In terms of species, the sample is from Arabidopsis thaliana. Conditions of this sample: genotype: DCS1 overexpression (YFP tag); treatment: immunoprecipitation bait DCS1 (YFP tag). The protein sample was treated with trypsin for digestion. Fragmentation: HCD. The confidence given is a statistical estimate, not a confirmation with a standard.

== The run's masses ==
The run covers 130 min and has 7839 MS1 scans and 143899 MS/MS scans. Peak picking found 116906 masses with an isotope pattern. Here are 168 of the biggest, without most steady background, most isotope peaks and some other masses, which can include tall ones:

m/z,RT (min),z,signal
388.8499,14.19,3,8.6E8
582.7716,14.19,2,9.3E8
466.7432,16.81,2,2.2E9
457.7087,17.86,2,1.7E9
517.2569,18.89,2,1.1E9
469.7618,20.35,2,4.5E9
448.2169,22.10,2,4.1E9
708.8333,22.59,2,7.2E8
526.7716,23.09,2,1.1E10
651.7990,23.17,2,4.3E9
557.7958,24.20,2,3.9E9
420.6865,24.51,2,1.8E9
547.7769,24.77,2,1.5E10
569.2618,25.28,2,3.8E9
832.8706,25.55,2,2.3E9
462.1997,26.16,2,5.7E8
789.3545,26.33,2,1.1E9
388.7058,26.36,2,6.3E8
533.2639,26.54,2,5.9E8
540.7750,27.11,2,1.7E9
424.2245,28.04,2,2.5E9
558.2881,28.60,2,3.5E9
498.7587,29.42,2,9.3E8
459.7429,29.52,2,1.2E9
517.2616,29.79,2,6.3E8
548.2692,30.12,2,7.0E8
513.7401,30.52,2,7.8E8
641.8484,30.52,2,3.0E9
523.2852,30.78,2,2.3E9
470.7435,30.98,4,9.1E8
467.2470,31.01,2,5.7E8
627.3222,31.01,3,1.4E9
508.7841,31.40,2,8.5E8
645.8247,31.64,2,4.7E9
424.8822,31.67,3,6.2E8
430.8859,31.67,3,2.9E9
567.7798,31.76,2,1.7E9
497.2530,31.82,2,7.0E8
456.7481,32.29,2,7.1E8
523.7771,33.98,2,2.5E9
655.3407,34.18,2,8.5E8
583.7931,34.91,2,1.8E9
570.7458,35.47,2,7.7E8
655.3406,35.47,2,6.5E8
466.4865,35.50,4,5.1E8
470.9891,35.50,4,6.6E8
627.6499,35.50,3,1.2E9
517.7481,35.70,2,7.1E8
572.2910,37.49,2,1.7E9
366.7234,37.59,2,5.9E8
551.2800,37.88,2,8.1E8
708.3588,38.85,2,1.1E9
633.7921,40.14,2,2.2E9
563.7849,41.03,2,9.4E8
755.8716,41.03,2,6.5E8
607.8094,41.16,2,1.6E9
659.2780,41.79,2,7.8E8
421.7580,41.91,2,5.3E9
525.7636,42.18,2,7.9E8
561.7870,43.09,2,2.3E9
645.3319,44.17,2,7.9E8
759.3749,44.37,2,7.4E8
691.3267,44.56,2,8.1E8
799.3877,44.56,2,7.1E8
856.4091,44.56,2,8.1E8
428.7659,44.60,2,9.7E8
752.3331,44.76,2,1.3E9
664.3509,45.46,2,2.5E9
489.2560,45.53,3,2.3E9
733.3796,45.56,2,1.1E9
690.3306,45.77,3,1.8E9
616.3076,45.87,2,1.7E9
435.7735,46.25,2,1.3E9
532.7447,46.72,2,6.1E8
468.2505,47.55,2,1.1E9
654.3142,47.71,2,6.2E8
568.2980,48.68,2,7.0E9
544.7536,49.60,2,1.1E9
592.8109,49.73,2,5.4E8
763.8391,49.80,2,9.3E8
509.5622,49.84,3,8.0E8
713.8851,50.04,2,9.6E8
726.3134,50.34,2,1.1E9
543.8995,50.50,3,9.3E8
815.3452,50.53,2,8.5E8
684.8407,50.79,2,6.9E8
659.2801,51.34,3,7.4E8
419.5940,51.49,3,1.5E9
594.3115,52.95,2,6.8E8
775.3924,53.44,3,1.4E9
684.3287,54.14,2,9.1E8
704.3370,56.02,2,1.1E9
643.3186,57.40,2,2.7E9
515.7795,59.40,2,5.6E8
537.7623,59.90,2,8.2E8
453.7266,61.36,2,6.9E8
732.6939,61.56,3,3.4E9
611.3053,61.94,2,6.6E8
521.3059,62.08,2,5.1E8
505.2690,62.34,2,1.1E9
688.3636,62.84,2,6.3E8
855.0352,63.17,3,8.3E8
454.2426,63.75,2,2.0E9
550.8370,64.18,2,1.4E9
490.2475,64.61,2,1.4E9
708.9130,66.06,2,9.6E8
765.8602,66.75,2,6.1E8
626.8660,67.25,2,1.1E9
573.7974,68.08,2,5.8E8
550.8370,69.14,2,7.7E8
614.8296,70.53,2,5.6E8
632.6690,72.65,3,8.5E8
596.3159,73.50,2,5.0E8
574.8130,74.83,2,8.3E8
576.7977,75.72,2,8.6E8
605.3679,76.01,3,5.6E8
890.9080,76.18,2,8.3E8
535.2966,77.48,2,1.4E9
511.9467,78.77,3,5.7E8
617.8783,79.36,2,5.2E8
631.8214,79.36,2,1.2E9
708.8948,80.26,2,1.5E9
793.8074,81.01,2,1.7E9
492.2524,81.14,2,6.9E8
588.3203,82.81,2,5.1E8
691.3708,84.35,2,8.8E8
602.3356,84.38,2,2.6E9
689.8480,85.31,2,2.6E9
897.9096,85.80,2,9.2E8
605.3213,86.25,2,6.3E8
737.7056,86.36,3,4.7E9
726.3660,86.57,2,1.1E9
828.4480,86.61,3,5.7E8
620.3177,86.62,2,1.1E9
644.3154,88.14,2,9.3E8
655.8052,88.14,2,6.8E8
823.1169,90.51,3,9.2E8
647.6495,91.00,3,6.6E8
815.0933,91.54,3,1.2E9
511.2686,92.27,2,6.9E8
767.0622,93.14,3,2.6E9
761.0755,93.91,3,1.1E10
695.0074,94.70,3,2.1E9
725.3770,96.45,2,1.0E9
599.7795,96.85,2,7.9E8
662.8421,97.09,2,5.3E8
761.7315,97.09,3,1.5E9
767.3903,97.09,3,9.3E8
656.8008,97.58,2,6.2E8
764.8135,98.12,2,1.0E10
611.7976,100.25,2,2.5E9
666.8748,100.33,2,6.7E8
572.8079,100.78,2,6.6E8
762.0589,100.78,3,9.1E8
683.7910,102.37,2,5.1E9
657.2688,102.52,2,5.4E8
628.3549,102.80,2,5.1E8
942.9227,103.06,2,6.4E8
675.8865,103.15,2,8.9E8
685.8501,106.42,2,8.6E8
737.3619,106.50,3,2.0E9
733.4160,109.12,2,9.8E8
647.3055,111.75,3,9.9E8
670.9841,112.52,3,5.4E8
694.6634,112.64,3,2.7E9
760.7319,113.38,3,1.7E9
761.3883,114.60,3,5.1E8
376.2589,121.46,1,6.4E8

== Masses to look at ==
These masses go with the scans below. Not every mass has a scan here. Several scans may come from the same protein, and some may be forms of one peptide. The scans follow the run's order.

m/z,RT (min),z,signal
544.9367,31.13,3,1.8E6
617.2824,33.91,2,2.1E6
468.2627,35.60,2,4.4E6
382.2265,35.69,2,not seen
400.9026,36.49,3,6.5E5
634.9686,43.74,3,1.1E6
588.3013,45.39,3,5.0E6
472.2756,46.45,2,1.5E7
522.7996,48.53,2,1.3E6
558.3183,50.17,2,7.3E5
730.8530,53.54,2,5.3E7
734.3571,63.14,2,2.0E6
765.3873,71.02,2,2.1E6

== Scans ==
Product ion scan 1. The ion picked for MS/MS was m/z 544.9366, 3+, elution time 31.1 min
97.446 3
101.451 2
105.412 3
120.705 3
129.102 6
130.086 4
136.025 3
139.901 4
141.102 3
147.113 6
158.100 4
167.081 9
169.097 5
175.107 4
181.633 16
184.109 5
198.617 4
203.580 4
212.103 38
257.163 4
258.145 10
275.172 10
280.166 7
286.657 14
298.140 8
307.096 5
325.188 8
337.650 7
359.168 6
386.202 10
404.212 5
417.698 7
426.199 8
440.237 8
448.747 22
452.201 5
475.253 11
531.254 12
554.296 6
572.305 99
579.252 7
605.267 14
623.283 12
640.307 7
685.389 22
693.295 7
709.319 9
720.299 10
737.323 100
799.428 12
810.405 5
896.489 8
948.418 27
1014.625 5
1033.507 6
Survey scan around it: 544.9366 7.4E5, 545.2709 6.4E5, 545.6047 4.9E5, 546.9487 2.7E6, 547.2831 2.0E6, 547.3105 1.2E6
Ranked matches:
1) SRDYTNPNLPAEQK (0.99)
From: Polypyrimidine tract-binding protein homolog 3 (At1g43190, Q6ICX4)
Labelled peaks: 147.113 (y1), 275.172 (y2), 404.212 (y3), 475.253 (y4), 572.305 (y5), 286.657 (y5 2+), 685.389 (y6), 799.428 (y7), 896.489 (y8), 448.747 (y8 2+), 359.168 (b3), 623.283 (b5), 737.323 (b6), 948.418 (b8), 531.254 (b9 2+), 129.102 (y1-H2O), 130.086 (y1-NH3), 257.163 (y2-H2O), 258.145 (y2-NH3), 386.202 (y3-H2O), 554.296 (y5-H2O), 440.237 (y8-NH3 2+), 605.267 (b5-H2O), 720.299 (b6-NH3), 141.102 (internal PA-CO), 169.097 (internal PA), 184.109 (internal NP-CO), 212.103 (internal NP), 298.140 (internal PAE), 325.188 (internal PNL), 426.199 (internal PAEQ)

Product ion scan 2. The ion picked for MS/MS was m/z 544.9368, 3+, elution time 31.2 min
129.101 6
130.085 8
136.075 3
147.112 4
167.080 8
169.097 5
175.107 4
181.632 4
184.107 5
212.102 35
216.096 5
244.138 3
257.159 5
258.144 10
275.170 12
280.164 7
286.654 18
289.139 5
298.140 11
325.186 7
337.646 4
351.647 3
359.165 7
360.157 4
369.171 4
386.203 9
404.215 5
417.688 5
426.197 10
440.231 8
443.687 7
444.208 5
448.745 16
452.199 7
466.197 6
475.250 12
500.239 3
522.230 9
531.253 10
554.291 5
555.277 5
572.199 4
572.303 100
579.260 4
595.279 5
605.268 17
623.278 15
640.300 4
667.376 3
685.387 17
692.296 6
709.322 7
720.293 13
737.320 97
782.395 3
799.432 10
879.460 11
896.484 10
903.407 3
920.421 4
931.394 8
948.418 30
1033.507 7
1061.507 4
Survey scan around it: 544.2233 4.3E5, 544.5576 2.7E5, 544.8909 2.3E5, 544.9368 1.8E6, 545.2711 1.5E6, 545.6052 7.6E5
Same precursor as scan 1 and at about the same time. The peaks in common include scan 1's y3, y4, y5, y5 2+, y6, y7, y8 and y8 2+.
Ranked matches:
1) SRDYTNPNLPAEQK (0.99)
From: Polypyrimidine tract-binding protein homolog 3 (At1g43190, Q6ICX4)
Labelled peaks: 147.112 (y1), 275.170 (y2), 404.215 (y3), 475.250 (y4), 572.303 (y5), 286.654 (y5 2+), 685.387 (y6), 799.432 (y7), 896.484 (y8), 448.745 (y8 2+), 244.138 (b2), 359.165 (b3), 522.230 (b4), 623.278 (b5), 737.320 (b6), 417.688 (b7 2+), 948.418 (b8), 1061.507 (b9), 531.253 (b9 2+), 129.101 (y1-H2O), 130.085 (y1-NH3), 257.159 (y2-H2O), 258.144 (y2-NH3), 386.203 (y3-H2O), 554.291 (y5-H2O), 555.277 (y5-NH3), 667.376 (y6-H2O), 782.395 (y7-NH3), 879.460 (y8-NH3), 440.231 (y8-NH3 2+), 605.268 (b5-H2O), 720.293 (b6-NH3), 360.157 (b6-H2O 2+), 931.394 (b8-NH3), 466.197 (b8-NH3 2+), 595.279 (a5), 709.322 (a6), 920.421 (a8), 1033.507 (a9), 169.097 (internal PA), 184.107 (internal NP-CO), 212.102 (internal NP), 216.096 (internal TN), 298.140 (internal PAE), 325.186 (internal PNL), 426.197 (internal PAEQ), 136.075 (imm(Y))

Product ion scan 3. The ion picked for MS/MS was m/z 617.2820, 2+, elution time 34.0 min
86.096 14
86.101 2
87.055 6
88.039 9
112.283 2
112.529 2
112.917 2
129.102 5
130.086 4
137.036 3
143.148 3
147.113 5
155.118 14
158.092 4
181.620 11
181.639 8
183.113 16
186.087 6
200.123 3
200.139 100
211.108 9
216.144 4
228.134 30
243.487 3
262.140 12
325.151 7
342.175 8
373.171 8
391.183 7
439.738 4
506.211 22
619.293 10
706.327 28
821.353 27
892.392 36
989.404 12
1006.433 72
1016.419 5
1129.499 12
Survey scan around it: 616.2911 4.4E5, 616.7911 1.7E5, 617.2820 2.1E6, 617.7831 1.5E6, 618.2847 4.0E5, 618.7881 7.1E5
Ranked matches:
1) NLNADSIDEDK (0.99)
From: Polypyrimidine tract-binding protein homolog 3 (At1g43190, Q6ICX4)
Labelled peaks: 147.113 (y1), 262.140 (y2), 391.183 (y3), 506.211 (y4), 619.293 (y5), 706.327 (y6), 821.353 (y7), 892.392 (y8), 1006.433 (y9), 228.134 (b2), 342.175 (b3), 129.102 (y1-H2O), 130.086 (y1-NH3), 373.171 (y3-H2O), 989.404 (y9-NH3), 211.108 (b2-NH3), 325.151 (b3-NH3), 87.055 (a1), 200.139 (a2), 158.092 (internal NA-CO), 186.087 (internal NA), 86.096 (imm(L/I)), 88.039 (imm(D))

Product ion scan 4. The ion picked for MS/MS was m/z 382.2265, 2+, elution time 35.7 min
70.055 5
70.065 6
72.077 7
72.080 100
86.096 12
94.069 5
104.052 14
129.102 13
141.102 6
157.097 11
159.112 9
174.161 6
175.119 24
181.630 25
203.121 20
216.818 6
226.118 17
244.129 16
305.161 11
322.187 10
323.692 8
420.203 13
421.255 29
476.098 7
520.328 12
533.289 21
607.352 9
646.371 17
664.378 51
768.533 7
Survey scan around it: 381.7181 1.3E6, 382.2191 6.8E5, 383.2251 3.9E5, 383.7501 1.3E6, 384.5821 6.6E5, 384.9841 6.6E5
Ranked matches:
1) VGSVVFR (0.99)
From: Protein RST1 (RST1, Q7XZF5)
Labelled peaks: 175.119 (y1), 322.187 (y2), 421.255 (y3), 520.328 (y4), 607.352 (y5), 664.378 (y6), 157.097 (b2), 244.129 (b3), 305.161 (y2-NH3), 646.371 (y6-H2O), 226.118 (b3-H2O), 129.102 (a2), 72.080 (imm(V))

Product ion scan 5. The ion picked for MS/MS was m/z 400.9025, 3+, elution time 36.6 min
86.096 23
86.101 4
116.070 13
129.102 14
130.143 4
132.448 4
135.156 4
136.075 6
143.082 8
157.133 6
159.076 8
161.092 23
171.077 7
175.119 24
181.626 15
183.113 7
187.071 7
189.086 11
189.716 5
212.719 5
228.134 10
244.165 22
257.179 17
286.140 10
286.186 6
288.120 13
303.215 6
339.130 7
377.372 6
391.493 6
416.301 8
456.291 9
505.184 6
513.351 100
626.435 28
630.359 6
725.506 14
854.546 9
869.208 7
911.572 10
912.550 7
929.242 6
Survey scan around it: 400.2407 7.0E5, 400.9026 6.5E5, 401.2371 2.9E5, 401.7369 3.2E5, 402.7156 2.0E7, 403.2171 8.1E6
Ranked matches:
1) TSTGEVLPIKR (0.99)
From: Photosystem I reaction center subunit VI-1, chloroplastic (PSAH1, Q9SUI7)
Labelled peaks: 175.119 (y1), 303.215 (y2), 416.301 (y3), 513.351 (y4), 257.179 (y4 2+), 626.435 (y5), 725.506 (y6), 854.546 (y7), 911.572 (y8), 456.291 (y8 2+), 189.086 (b2), 286.186 (y2-NH3), 171.077 (b2-H2O), 161.092 (a2), 159.076 (internal TG), 187.071 (internal GE), 286.140 (internal GEV), 288.120 (internal TGE), 86.096 (imm(L/I))

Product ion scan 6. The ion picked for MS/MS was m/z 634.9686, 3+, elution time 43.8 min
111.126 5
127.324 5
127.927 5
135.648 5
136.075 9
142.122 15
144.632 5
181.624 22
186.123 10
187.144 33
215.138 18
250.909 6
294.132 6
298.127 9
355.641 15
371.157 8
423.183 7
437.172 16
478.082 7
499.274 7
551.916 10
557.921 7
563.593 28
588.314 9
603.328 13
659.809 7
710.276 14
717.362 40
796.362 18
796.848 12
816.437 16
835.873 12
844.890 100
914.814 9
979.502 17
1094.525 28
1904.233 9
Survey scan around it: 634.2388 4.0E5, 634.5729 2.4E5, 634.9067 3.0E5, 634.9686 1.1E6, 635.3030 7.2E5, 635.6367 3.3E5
Ranked matches:
1) ITPGTDSHDYVNSNLNR (0.99)
From: Polypyrimidine tract-binding protein homolog 3 (At1g43190, Q6ICX4)
Labelled peaks: 603.328 (y5), 717.362 (y6), 816.437 (y7), 979.502 (y8), 1094.525 (y9), 659.809 (y11 2+), 796.362 (y14 2+), 844.890 (y15 2+), 563.593 (y15 3+), 215.138 (b2), 835.873 (y15-H2O 2+), 187.144 (a2), 371.157 (internal PGTD), 136.075 (imm(Y))

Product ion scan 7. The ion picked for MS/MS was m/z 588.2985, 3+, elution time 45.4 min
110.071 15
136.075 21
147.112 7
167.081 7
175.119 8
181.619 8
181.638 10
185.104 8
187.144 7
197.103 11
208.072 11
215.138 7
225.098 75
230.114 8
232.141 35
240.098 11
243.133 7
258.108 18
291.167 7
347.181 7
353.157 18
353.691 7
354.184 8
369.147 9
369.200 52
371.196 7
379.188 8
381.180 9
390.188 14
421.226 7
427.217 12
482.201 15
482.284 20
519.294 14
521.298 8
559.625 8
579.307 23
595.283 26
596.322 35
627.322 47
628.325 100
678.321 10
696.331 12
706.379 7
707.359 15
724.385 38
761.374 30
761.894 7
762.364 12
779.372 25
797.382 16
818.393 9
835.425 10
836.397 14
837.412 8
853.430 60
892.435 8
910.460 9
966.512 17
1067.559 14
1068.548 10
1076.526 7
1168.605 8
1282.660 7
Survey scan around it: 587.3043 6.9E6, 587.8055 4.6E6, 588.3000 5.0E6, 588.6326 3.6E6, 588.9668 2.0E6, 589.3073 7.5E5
Ranked matches:
1) SHQELTTIEQNIHGR (0.99)
From: Polypyrimidine tract-binding protein homolog 3 (At1g43190, Q6ICX4)
Labelled peaks: 175.119 (y1), 232.141 (y2), 369.200 (y3), 185.104 (y3 2+), 482.284 (y4), 596.322 (y5), 724.385 (y6), 853.430 (y7), 427.217 (y7 2+), 966.512 (y8), 1067.559 (y9), 1168.605 (y10), 225.098 (b2), 353.157 (b3), 482.201 (b4), 595.283 (b5), 696.331 (b6), 797.382 (b7), 910.460 (b8), 707.359 (y6-NH3), 354.184 (y6-NH3 2+), 835.425 (y7-H2O), 836.397 (y7-NH3), 678.321 (b6-H2O), 779.372 (b7-H2O), 390.188 (b7-H2O 2+), 197.103 (a2), 187.144 (internal LT-CO), 215.138 (internal LT), 230.114 (internal QE-CO), 240.098 (internal QE-H2O), 243.133 (internal EL), 258.108 (internal QE), 371.196 (internal QEL), 110.071 (imm(H))

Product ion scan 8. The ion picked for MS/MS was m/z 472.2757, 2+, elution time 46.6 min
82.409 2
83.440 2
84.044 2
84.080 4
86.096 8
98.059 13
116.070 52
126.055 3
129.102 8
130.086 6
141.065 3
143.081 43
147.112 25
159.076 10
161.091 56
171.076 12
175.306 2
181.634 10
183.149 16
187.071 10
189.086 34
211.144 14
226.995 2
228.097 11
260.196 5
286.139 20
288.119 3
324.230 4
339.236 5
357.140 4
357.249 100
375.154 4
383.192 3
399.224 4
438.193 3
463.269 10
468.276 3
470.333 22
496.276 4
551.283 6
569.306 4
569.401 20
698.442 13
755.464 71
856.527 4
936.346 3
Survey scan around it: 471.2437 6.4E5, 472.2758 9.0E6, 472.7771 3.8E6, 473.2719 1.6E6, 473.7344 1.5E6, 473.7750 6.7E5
Ranked matches:
1) STGEVLPIK (0.99)
From: Photosystem I reaction center subunit VI-1, chloroplastic (PSAH1, Q9SUI7)
Labelled peaks: 147.112 (y1), 260.196 (y2), 357.249 (y3), 470.333 (y4), 569.401 (y5), 698.442 (y6), 755.464 (y7), 189.086 (b2), 375.154 (b4), 129.102 (y1-H2O), 130.086 (y1-NH3), 339.236 (y3-H2O), 171.076 (b2-H2O), 228.097 (b3-H2O), 357.140 (b4-H2O), 161.091 (a2), 463.269 (precursor-H2O 2+), 141.065 (internal TG-H2O), 159.076 (internal TG), 183.149 (internal LP-CO), 187.071 (internal GE), 211.144 (internal LP), 286.139 (internal GEV), 288.119 (internal TGE), 324.230 (internal LPI), 399.224 (internal GEVL), 84.044 (imm(E-H2O)), 84.080 (imm(K-NH3)), 86.096 (imm(L/I))

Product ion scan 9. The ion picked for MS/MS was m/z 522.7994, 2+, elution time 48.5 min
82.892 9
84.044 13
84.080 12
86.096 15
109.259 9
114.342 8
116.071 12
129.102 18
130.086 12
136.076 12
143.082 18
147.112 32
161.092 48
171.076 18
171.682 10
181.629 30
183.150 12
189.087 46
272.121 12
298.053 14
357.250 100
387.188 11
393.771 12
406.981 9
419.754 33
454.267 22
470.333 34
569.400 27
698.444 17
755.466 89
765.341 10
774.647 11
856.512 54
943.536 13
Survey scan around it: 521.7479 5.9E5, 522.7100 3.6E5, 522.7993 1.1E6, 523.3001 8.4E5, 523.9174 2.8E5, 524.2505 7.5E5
Relative to scan 8, this peptide measures about 101.05 Da heavier. The peaks in common include scan 8's y1, y3, y4, y5, y6 and y7.
Ranked matches:
1) TSTGEVLPIK (0.99)
From: Photosystem I reaction center subunit VI-1, chloroplastic (PSAH1, Q9SUI7)
Labelled peaks: 147.112 (y1), 357.250 (y3), 470.333 (y4), 569.400 (y5), 698.444 (y6), 755.466 (y7), 856.512 (y8), 943.536 (y9), 189.087 (b2), 129.102 (y1-H2O), 130.086 (y1-NH3), 419.754 (y8-H2O 2+), 171.076 (b2-H2O), 272.121 (b3-H2O), 161.092 (a2), 387.188 (internal TGEV), 84.044 (imm(E-H2O)), 84.080 (imm(K-NH3)), 86.096 (imm(L/I))

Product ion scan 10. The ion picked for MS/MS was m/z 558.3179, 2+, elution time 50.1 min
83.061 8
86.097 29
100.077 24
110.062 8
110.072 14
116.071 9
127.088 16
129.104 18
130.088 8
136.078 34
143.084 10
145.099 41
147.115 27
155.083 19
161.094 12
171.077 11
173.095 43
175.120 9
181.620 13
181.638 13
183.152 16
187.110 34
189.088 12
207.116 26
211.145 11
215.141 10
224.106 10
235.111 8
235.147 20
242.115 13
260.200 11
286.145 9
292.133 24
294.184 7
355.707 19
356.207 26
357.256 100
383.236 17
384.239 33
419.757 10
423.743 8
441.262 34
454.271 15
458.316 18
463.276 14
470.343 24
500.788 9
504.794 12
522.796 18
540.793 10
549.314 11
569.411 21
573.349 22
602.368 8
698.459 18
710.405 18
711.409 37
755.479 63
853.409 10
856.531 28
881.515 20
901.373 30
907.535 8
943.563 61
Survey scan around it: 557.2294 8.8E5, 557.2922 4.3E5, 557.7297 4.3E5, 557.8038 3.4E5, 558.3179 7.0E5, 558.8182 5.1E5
Relative to scan 9, the neutral mass is about 71.04 Da heavier. The peaks in common include scan 9's y1, y3, y4, y5, y6, y7 and y8.
Ranked matches:
1) ATSTGEVLPIK (0.99)
From: Photosystem I reaction center subunit VI-1, chloroplastic (PSAH1, Q9SUI7)
Labelled peaks: 147.115 (y1), 260.200 (y2), 357.256 (y3), 470.343 (y4), 569.411 (y5), 698.459 (y6), 755.479 (y7), 856.531 (y8), 943.563 (y9), 173.095 (b2), 129.104 (y1-H2O), 130.088 (y1-NH3), 419.757 (y8-H2O 2+), 463.276 (y9-H2O 2+), 155.083 (b2-H2O), 242.115 (b3-H2O), 145.099 (a2), 549.314 (precursor-H2O 2+), 161.094 (internal TS-CO), 189.088 (internal TS), 286.145 (internal GEV), 86.097 (imm(L/I))

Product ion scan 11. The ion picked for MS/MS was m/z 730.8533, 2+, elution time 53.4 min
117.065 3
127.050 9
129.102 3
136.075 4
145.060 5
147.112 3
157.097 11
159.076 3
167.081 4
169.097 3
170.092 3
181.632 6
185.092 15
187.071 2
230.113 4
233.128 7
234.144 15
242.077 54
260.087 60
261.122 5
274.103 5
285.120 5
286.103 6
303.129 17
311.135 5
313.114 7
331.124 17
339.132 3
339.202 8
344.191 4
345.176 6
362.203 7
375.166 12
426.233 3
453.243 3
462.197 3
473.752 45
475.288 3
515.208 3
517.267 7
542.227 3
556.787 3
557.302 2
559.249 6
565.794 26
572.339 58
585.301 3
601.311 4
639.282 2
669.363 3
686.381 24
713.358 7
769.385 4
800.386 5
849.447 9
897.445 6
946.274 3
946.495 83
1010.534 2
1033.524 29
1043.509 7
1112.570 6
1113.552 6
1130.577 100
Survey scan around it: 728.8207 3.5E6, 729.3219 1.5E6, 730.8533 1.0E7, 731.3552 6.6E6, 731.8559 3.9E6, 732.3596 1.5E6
Ranked matches:
1) GSDAPSPYNPLQSK (0.99)
From: Photosystem I reaction center subunit VI-1, chloroplastic (PSAH1, Q9SUI7) (or a close relative)
Labelled peaks: 147.112 (y1), 234.144 (y2), 362.203 (y3), 475.288 (y4), 572.339 (y5), 686.381 (y6), 849.447 (y7), 946.495 (y8), 473.752 (y8 2+), 1033.524 (y9), 517.267 (y9 2+), 1130.577 (y10), 565.794 (y10 2+), 601.311 (y11 2+), 145.060 (b2), 260.087 (b3), 331.124 (b4), 515.208 (b6), 129.102 (y1-H2O), 344.191 (y3-H2O), 345.176 (y3-NH3), 1112.570 (y10-H2O), 1113.552 (y10-NH3), 556.787 (y10-H2O 2+), 127.050 (b2-H2O), 242.077 (b3-H2O), 313.114 (b4-H2O), 117.065 (a2), 303.129 (a4), 157.097 (internal PS-CO), 159.076 (internal DA-CO), 167.081 (internal PS-H2O), 169.097 (internal AP), 185.092 (internal PS), 187.071 (internal DA), 233.128 (internal PY-CO), 261.122 (internal PY), 274.103 (internal SDA), 339.202 (internal PLQ), 375.166 (internal PYN), 426.233 (internal PLQS), 453.243 (internal NPLQ), 462.197 (internal SPYN), 559.249 (internal PSPYN), 585.301 (internal PYNPL), 713.358 (internal PYNPLQ), 136.075 (imm(Y))

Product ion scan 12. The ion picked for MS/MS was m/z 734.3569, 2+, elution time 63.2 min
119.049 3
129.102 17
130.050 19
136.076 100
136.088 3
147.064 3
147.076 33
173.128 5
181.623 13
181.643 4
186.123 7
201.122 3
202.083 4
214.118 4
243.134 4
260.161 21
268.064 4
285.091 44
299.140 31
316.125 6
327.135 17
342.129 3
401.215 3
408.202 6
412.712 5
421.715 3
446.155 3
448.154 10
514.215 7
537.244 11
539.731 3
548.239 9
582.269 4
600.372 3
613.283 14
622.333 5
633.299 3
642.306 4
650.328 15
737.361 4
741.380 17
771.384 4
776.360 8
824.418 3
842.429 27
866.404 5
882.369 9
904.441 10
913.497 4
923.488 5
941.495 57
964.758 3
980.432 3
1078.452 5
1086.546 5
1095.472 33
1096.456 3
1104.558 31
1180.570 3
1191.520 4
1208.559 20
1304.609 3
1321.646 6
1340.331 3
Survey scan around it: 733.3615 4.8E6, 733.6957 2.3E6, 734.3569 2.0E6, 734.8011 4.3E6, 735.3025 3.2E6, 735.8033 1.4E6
Ranked matches:
1) NVGHEISENDLLQ (0.99)
From: Polypyrimidine tract-binding protein homolog 3 (At1g43190, Q6ICX4)
Labelled peaks: 147.076 (y1), 260.161 (y2), 214.118 (b2), 408.202 (b4), 537.244 (b5), 650.328 (b6), 737.361 (b7), 866.404 (b8), 1095.472 (b10), 548.239 (b10 2+), 1208.559 (b11), 1321.646 (b12), 130.050 (y1-NH3), 243.134 (y2-NH3), 633.299 (b6-NH3), 1078.452 (b10-NH3), 539.731 (b10-NH3 2+), 1191.520 (b11-NH3), 1304.609 (b12-NH3), 186.123 (a2), 622.333 (a6), 1180.570 (a11), 446.155 (internal SEND)

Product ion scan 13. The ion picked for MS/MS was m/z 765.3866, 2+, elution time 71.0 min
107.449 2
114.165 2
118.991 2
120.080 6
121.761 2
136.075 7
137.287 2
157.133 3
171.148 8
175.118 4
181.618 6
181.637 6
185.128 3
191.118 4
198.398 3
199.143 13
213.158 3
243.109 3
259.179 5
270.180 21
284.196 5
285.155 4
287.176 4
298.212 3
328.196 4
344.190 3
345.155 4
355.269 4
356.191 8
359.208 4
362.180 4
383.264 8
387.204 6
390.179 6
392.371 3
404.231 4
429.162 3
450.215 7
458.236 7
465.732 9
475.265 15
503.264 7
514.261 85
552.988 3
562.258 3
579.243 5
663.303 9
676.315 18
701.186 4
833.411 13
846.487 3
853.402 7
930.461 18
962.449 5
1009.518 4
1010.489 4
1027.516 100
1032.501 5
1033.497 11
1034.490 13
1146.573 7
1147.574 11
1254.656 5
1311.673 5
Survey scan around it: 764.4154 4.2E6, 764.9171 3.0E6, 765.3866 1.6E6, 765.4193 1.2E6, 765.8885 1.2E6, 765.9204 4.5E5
Ranked matches:
1) AFGGGLPPGITGTNDR (0.99)
From: Polypyrimidine tract-binding protein homolog 3 (At1g43190, Q6ICX4)
Labelled peaks: 175.118 (y1), 562.258 (y5), 663.303 (y6), 833.411 (y8), 930.461 (y9), 465.732 (y9 2+), 1027.516 (y10), 514.261 (y10 2+), 1254.656 (y13), 1311.673 (y14), 390.179 (b5), 503.264 (b6), 1009.518 (y10-H2O), 1010.489 (y10-NH3), 191.118 (a2), 362.180 (a5), 475.265 (a6), 285.155 (internal GGGL), 120.080 (imm(F))

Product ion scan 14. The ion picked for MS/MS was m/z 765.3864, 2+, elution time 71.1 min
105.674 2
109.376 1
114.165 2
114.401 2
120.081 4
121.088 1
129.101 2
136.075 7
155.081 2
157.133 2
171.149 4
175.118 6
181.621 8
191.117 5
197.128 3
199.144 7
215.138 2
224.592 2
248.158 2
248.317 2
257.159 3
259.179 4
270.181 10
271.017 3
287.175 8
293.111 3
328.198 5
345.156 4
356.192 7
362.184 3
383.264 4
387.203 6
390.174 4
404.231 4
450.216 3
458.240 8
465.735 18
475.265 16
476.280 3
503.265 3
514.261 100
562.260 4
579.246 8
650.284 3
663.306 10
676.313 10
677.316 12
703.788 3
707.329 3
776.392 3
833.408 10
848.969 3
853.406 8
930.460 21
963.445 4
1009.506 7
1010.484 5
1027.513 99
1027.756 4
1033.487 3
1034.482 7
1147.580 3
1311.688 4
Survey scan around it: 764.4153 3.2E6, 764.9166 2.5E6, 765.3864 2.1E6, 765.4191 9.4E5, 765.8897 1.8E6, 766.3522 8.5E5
Same precursor as scan 13 and at about the same time. Shared peaks include that scan's y1, y5, y6, y8, y9, y9 2+, y10 and y10 2+.
Ranked matches:
1) AFGGGLPPGITGTNDR (0.99)
From: Polypyrimidine tract-binding protein homolog 3 (At1g43190, Q6ICX4)
Labelled peaks: 175.118 (y1), 562.260 (y5), 663.306 (y6), 776.392 (y7), 833.408 (y8), 930.460 (y9), 465.735 (y9 2+), 1027.513 (y10), 514.261 (y10 2+), 390.174 (b5), 503.265 (b6), 1009.506 (y10-H2O), 1010.484 (y10-NH3), 191.117 (a2), 362.184 (a5), 475.265 (a6), 155.081 (internal PG), 197.128 (internal IT-H2O), 215.138 (internal IT), 120.081 (imm(F))

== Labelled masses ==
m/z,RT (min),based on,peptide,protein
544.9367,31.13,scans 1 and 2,SRDYTNPNLPAEQK,At1g43190
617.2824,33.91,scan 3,NLNADSIDEDK,At1g43190
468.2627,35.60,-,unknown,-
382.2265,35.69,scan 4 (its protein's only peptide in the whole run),VGSVVFR,RST1 (rests on one peptide)
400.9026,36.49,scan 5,TSTGEVLPIKR,PSAH1
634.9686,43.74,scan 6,ITPGTDSHDYVNSNLNR,At1g43190
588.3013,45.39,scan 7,SHQELTTIEQNIHGR,At1g43190
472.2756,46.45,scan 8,STGEVLPIK,PSAH1
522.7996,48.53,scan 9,TSTGEVLPIK,PSAH1
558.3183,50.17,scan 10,ATSTGEVLPIK,PSAH1
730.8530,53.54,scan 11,GSDAPSPYNPLQSK,PSAH1 (or a close relative)
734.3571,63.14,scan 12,NVGHEISENDLLQ,At1g43190
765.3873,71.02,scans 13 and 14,AFGGGLPPGITGTNDR,At1g43190

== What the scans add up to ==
- Scans 1, 2, 3, 6, 7, 12, 13 and 14: 6 peptides of Polypyrimidine tract-binding protein homolog 3 (At1g43190, Q6ICX4). These scans cover residues 12-24, 79-93, 189-202, 229-244, 251-261 and 322-338 of its 432 residues.
- Scans 5, 8, 9, 10 and 11: 5 peptides of Photosystem I reaction center subunit VI-1, chloroplastic (PSAH1, Q9SUI7). These scans cover residues 75-88 and 120-131 of its 145 residues. 1 of the peptides could also come from a close relative.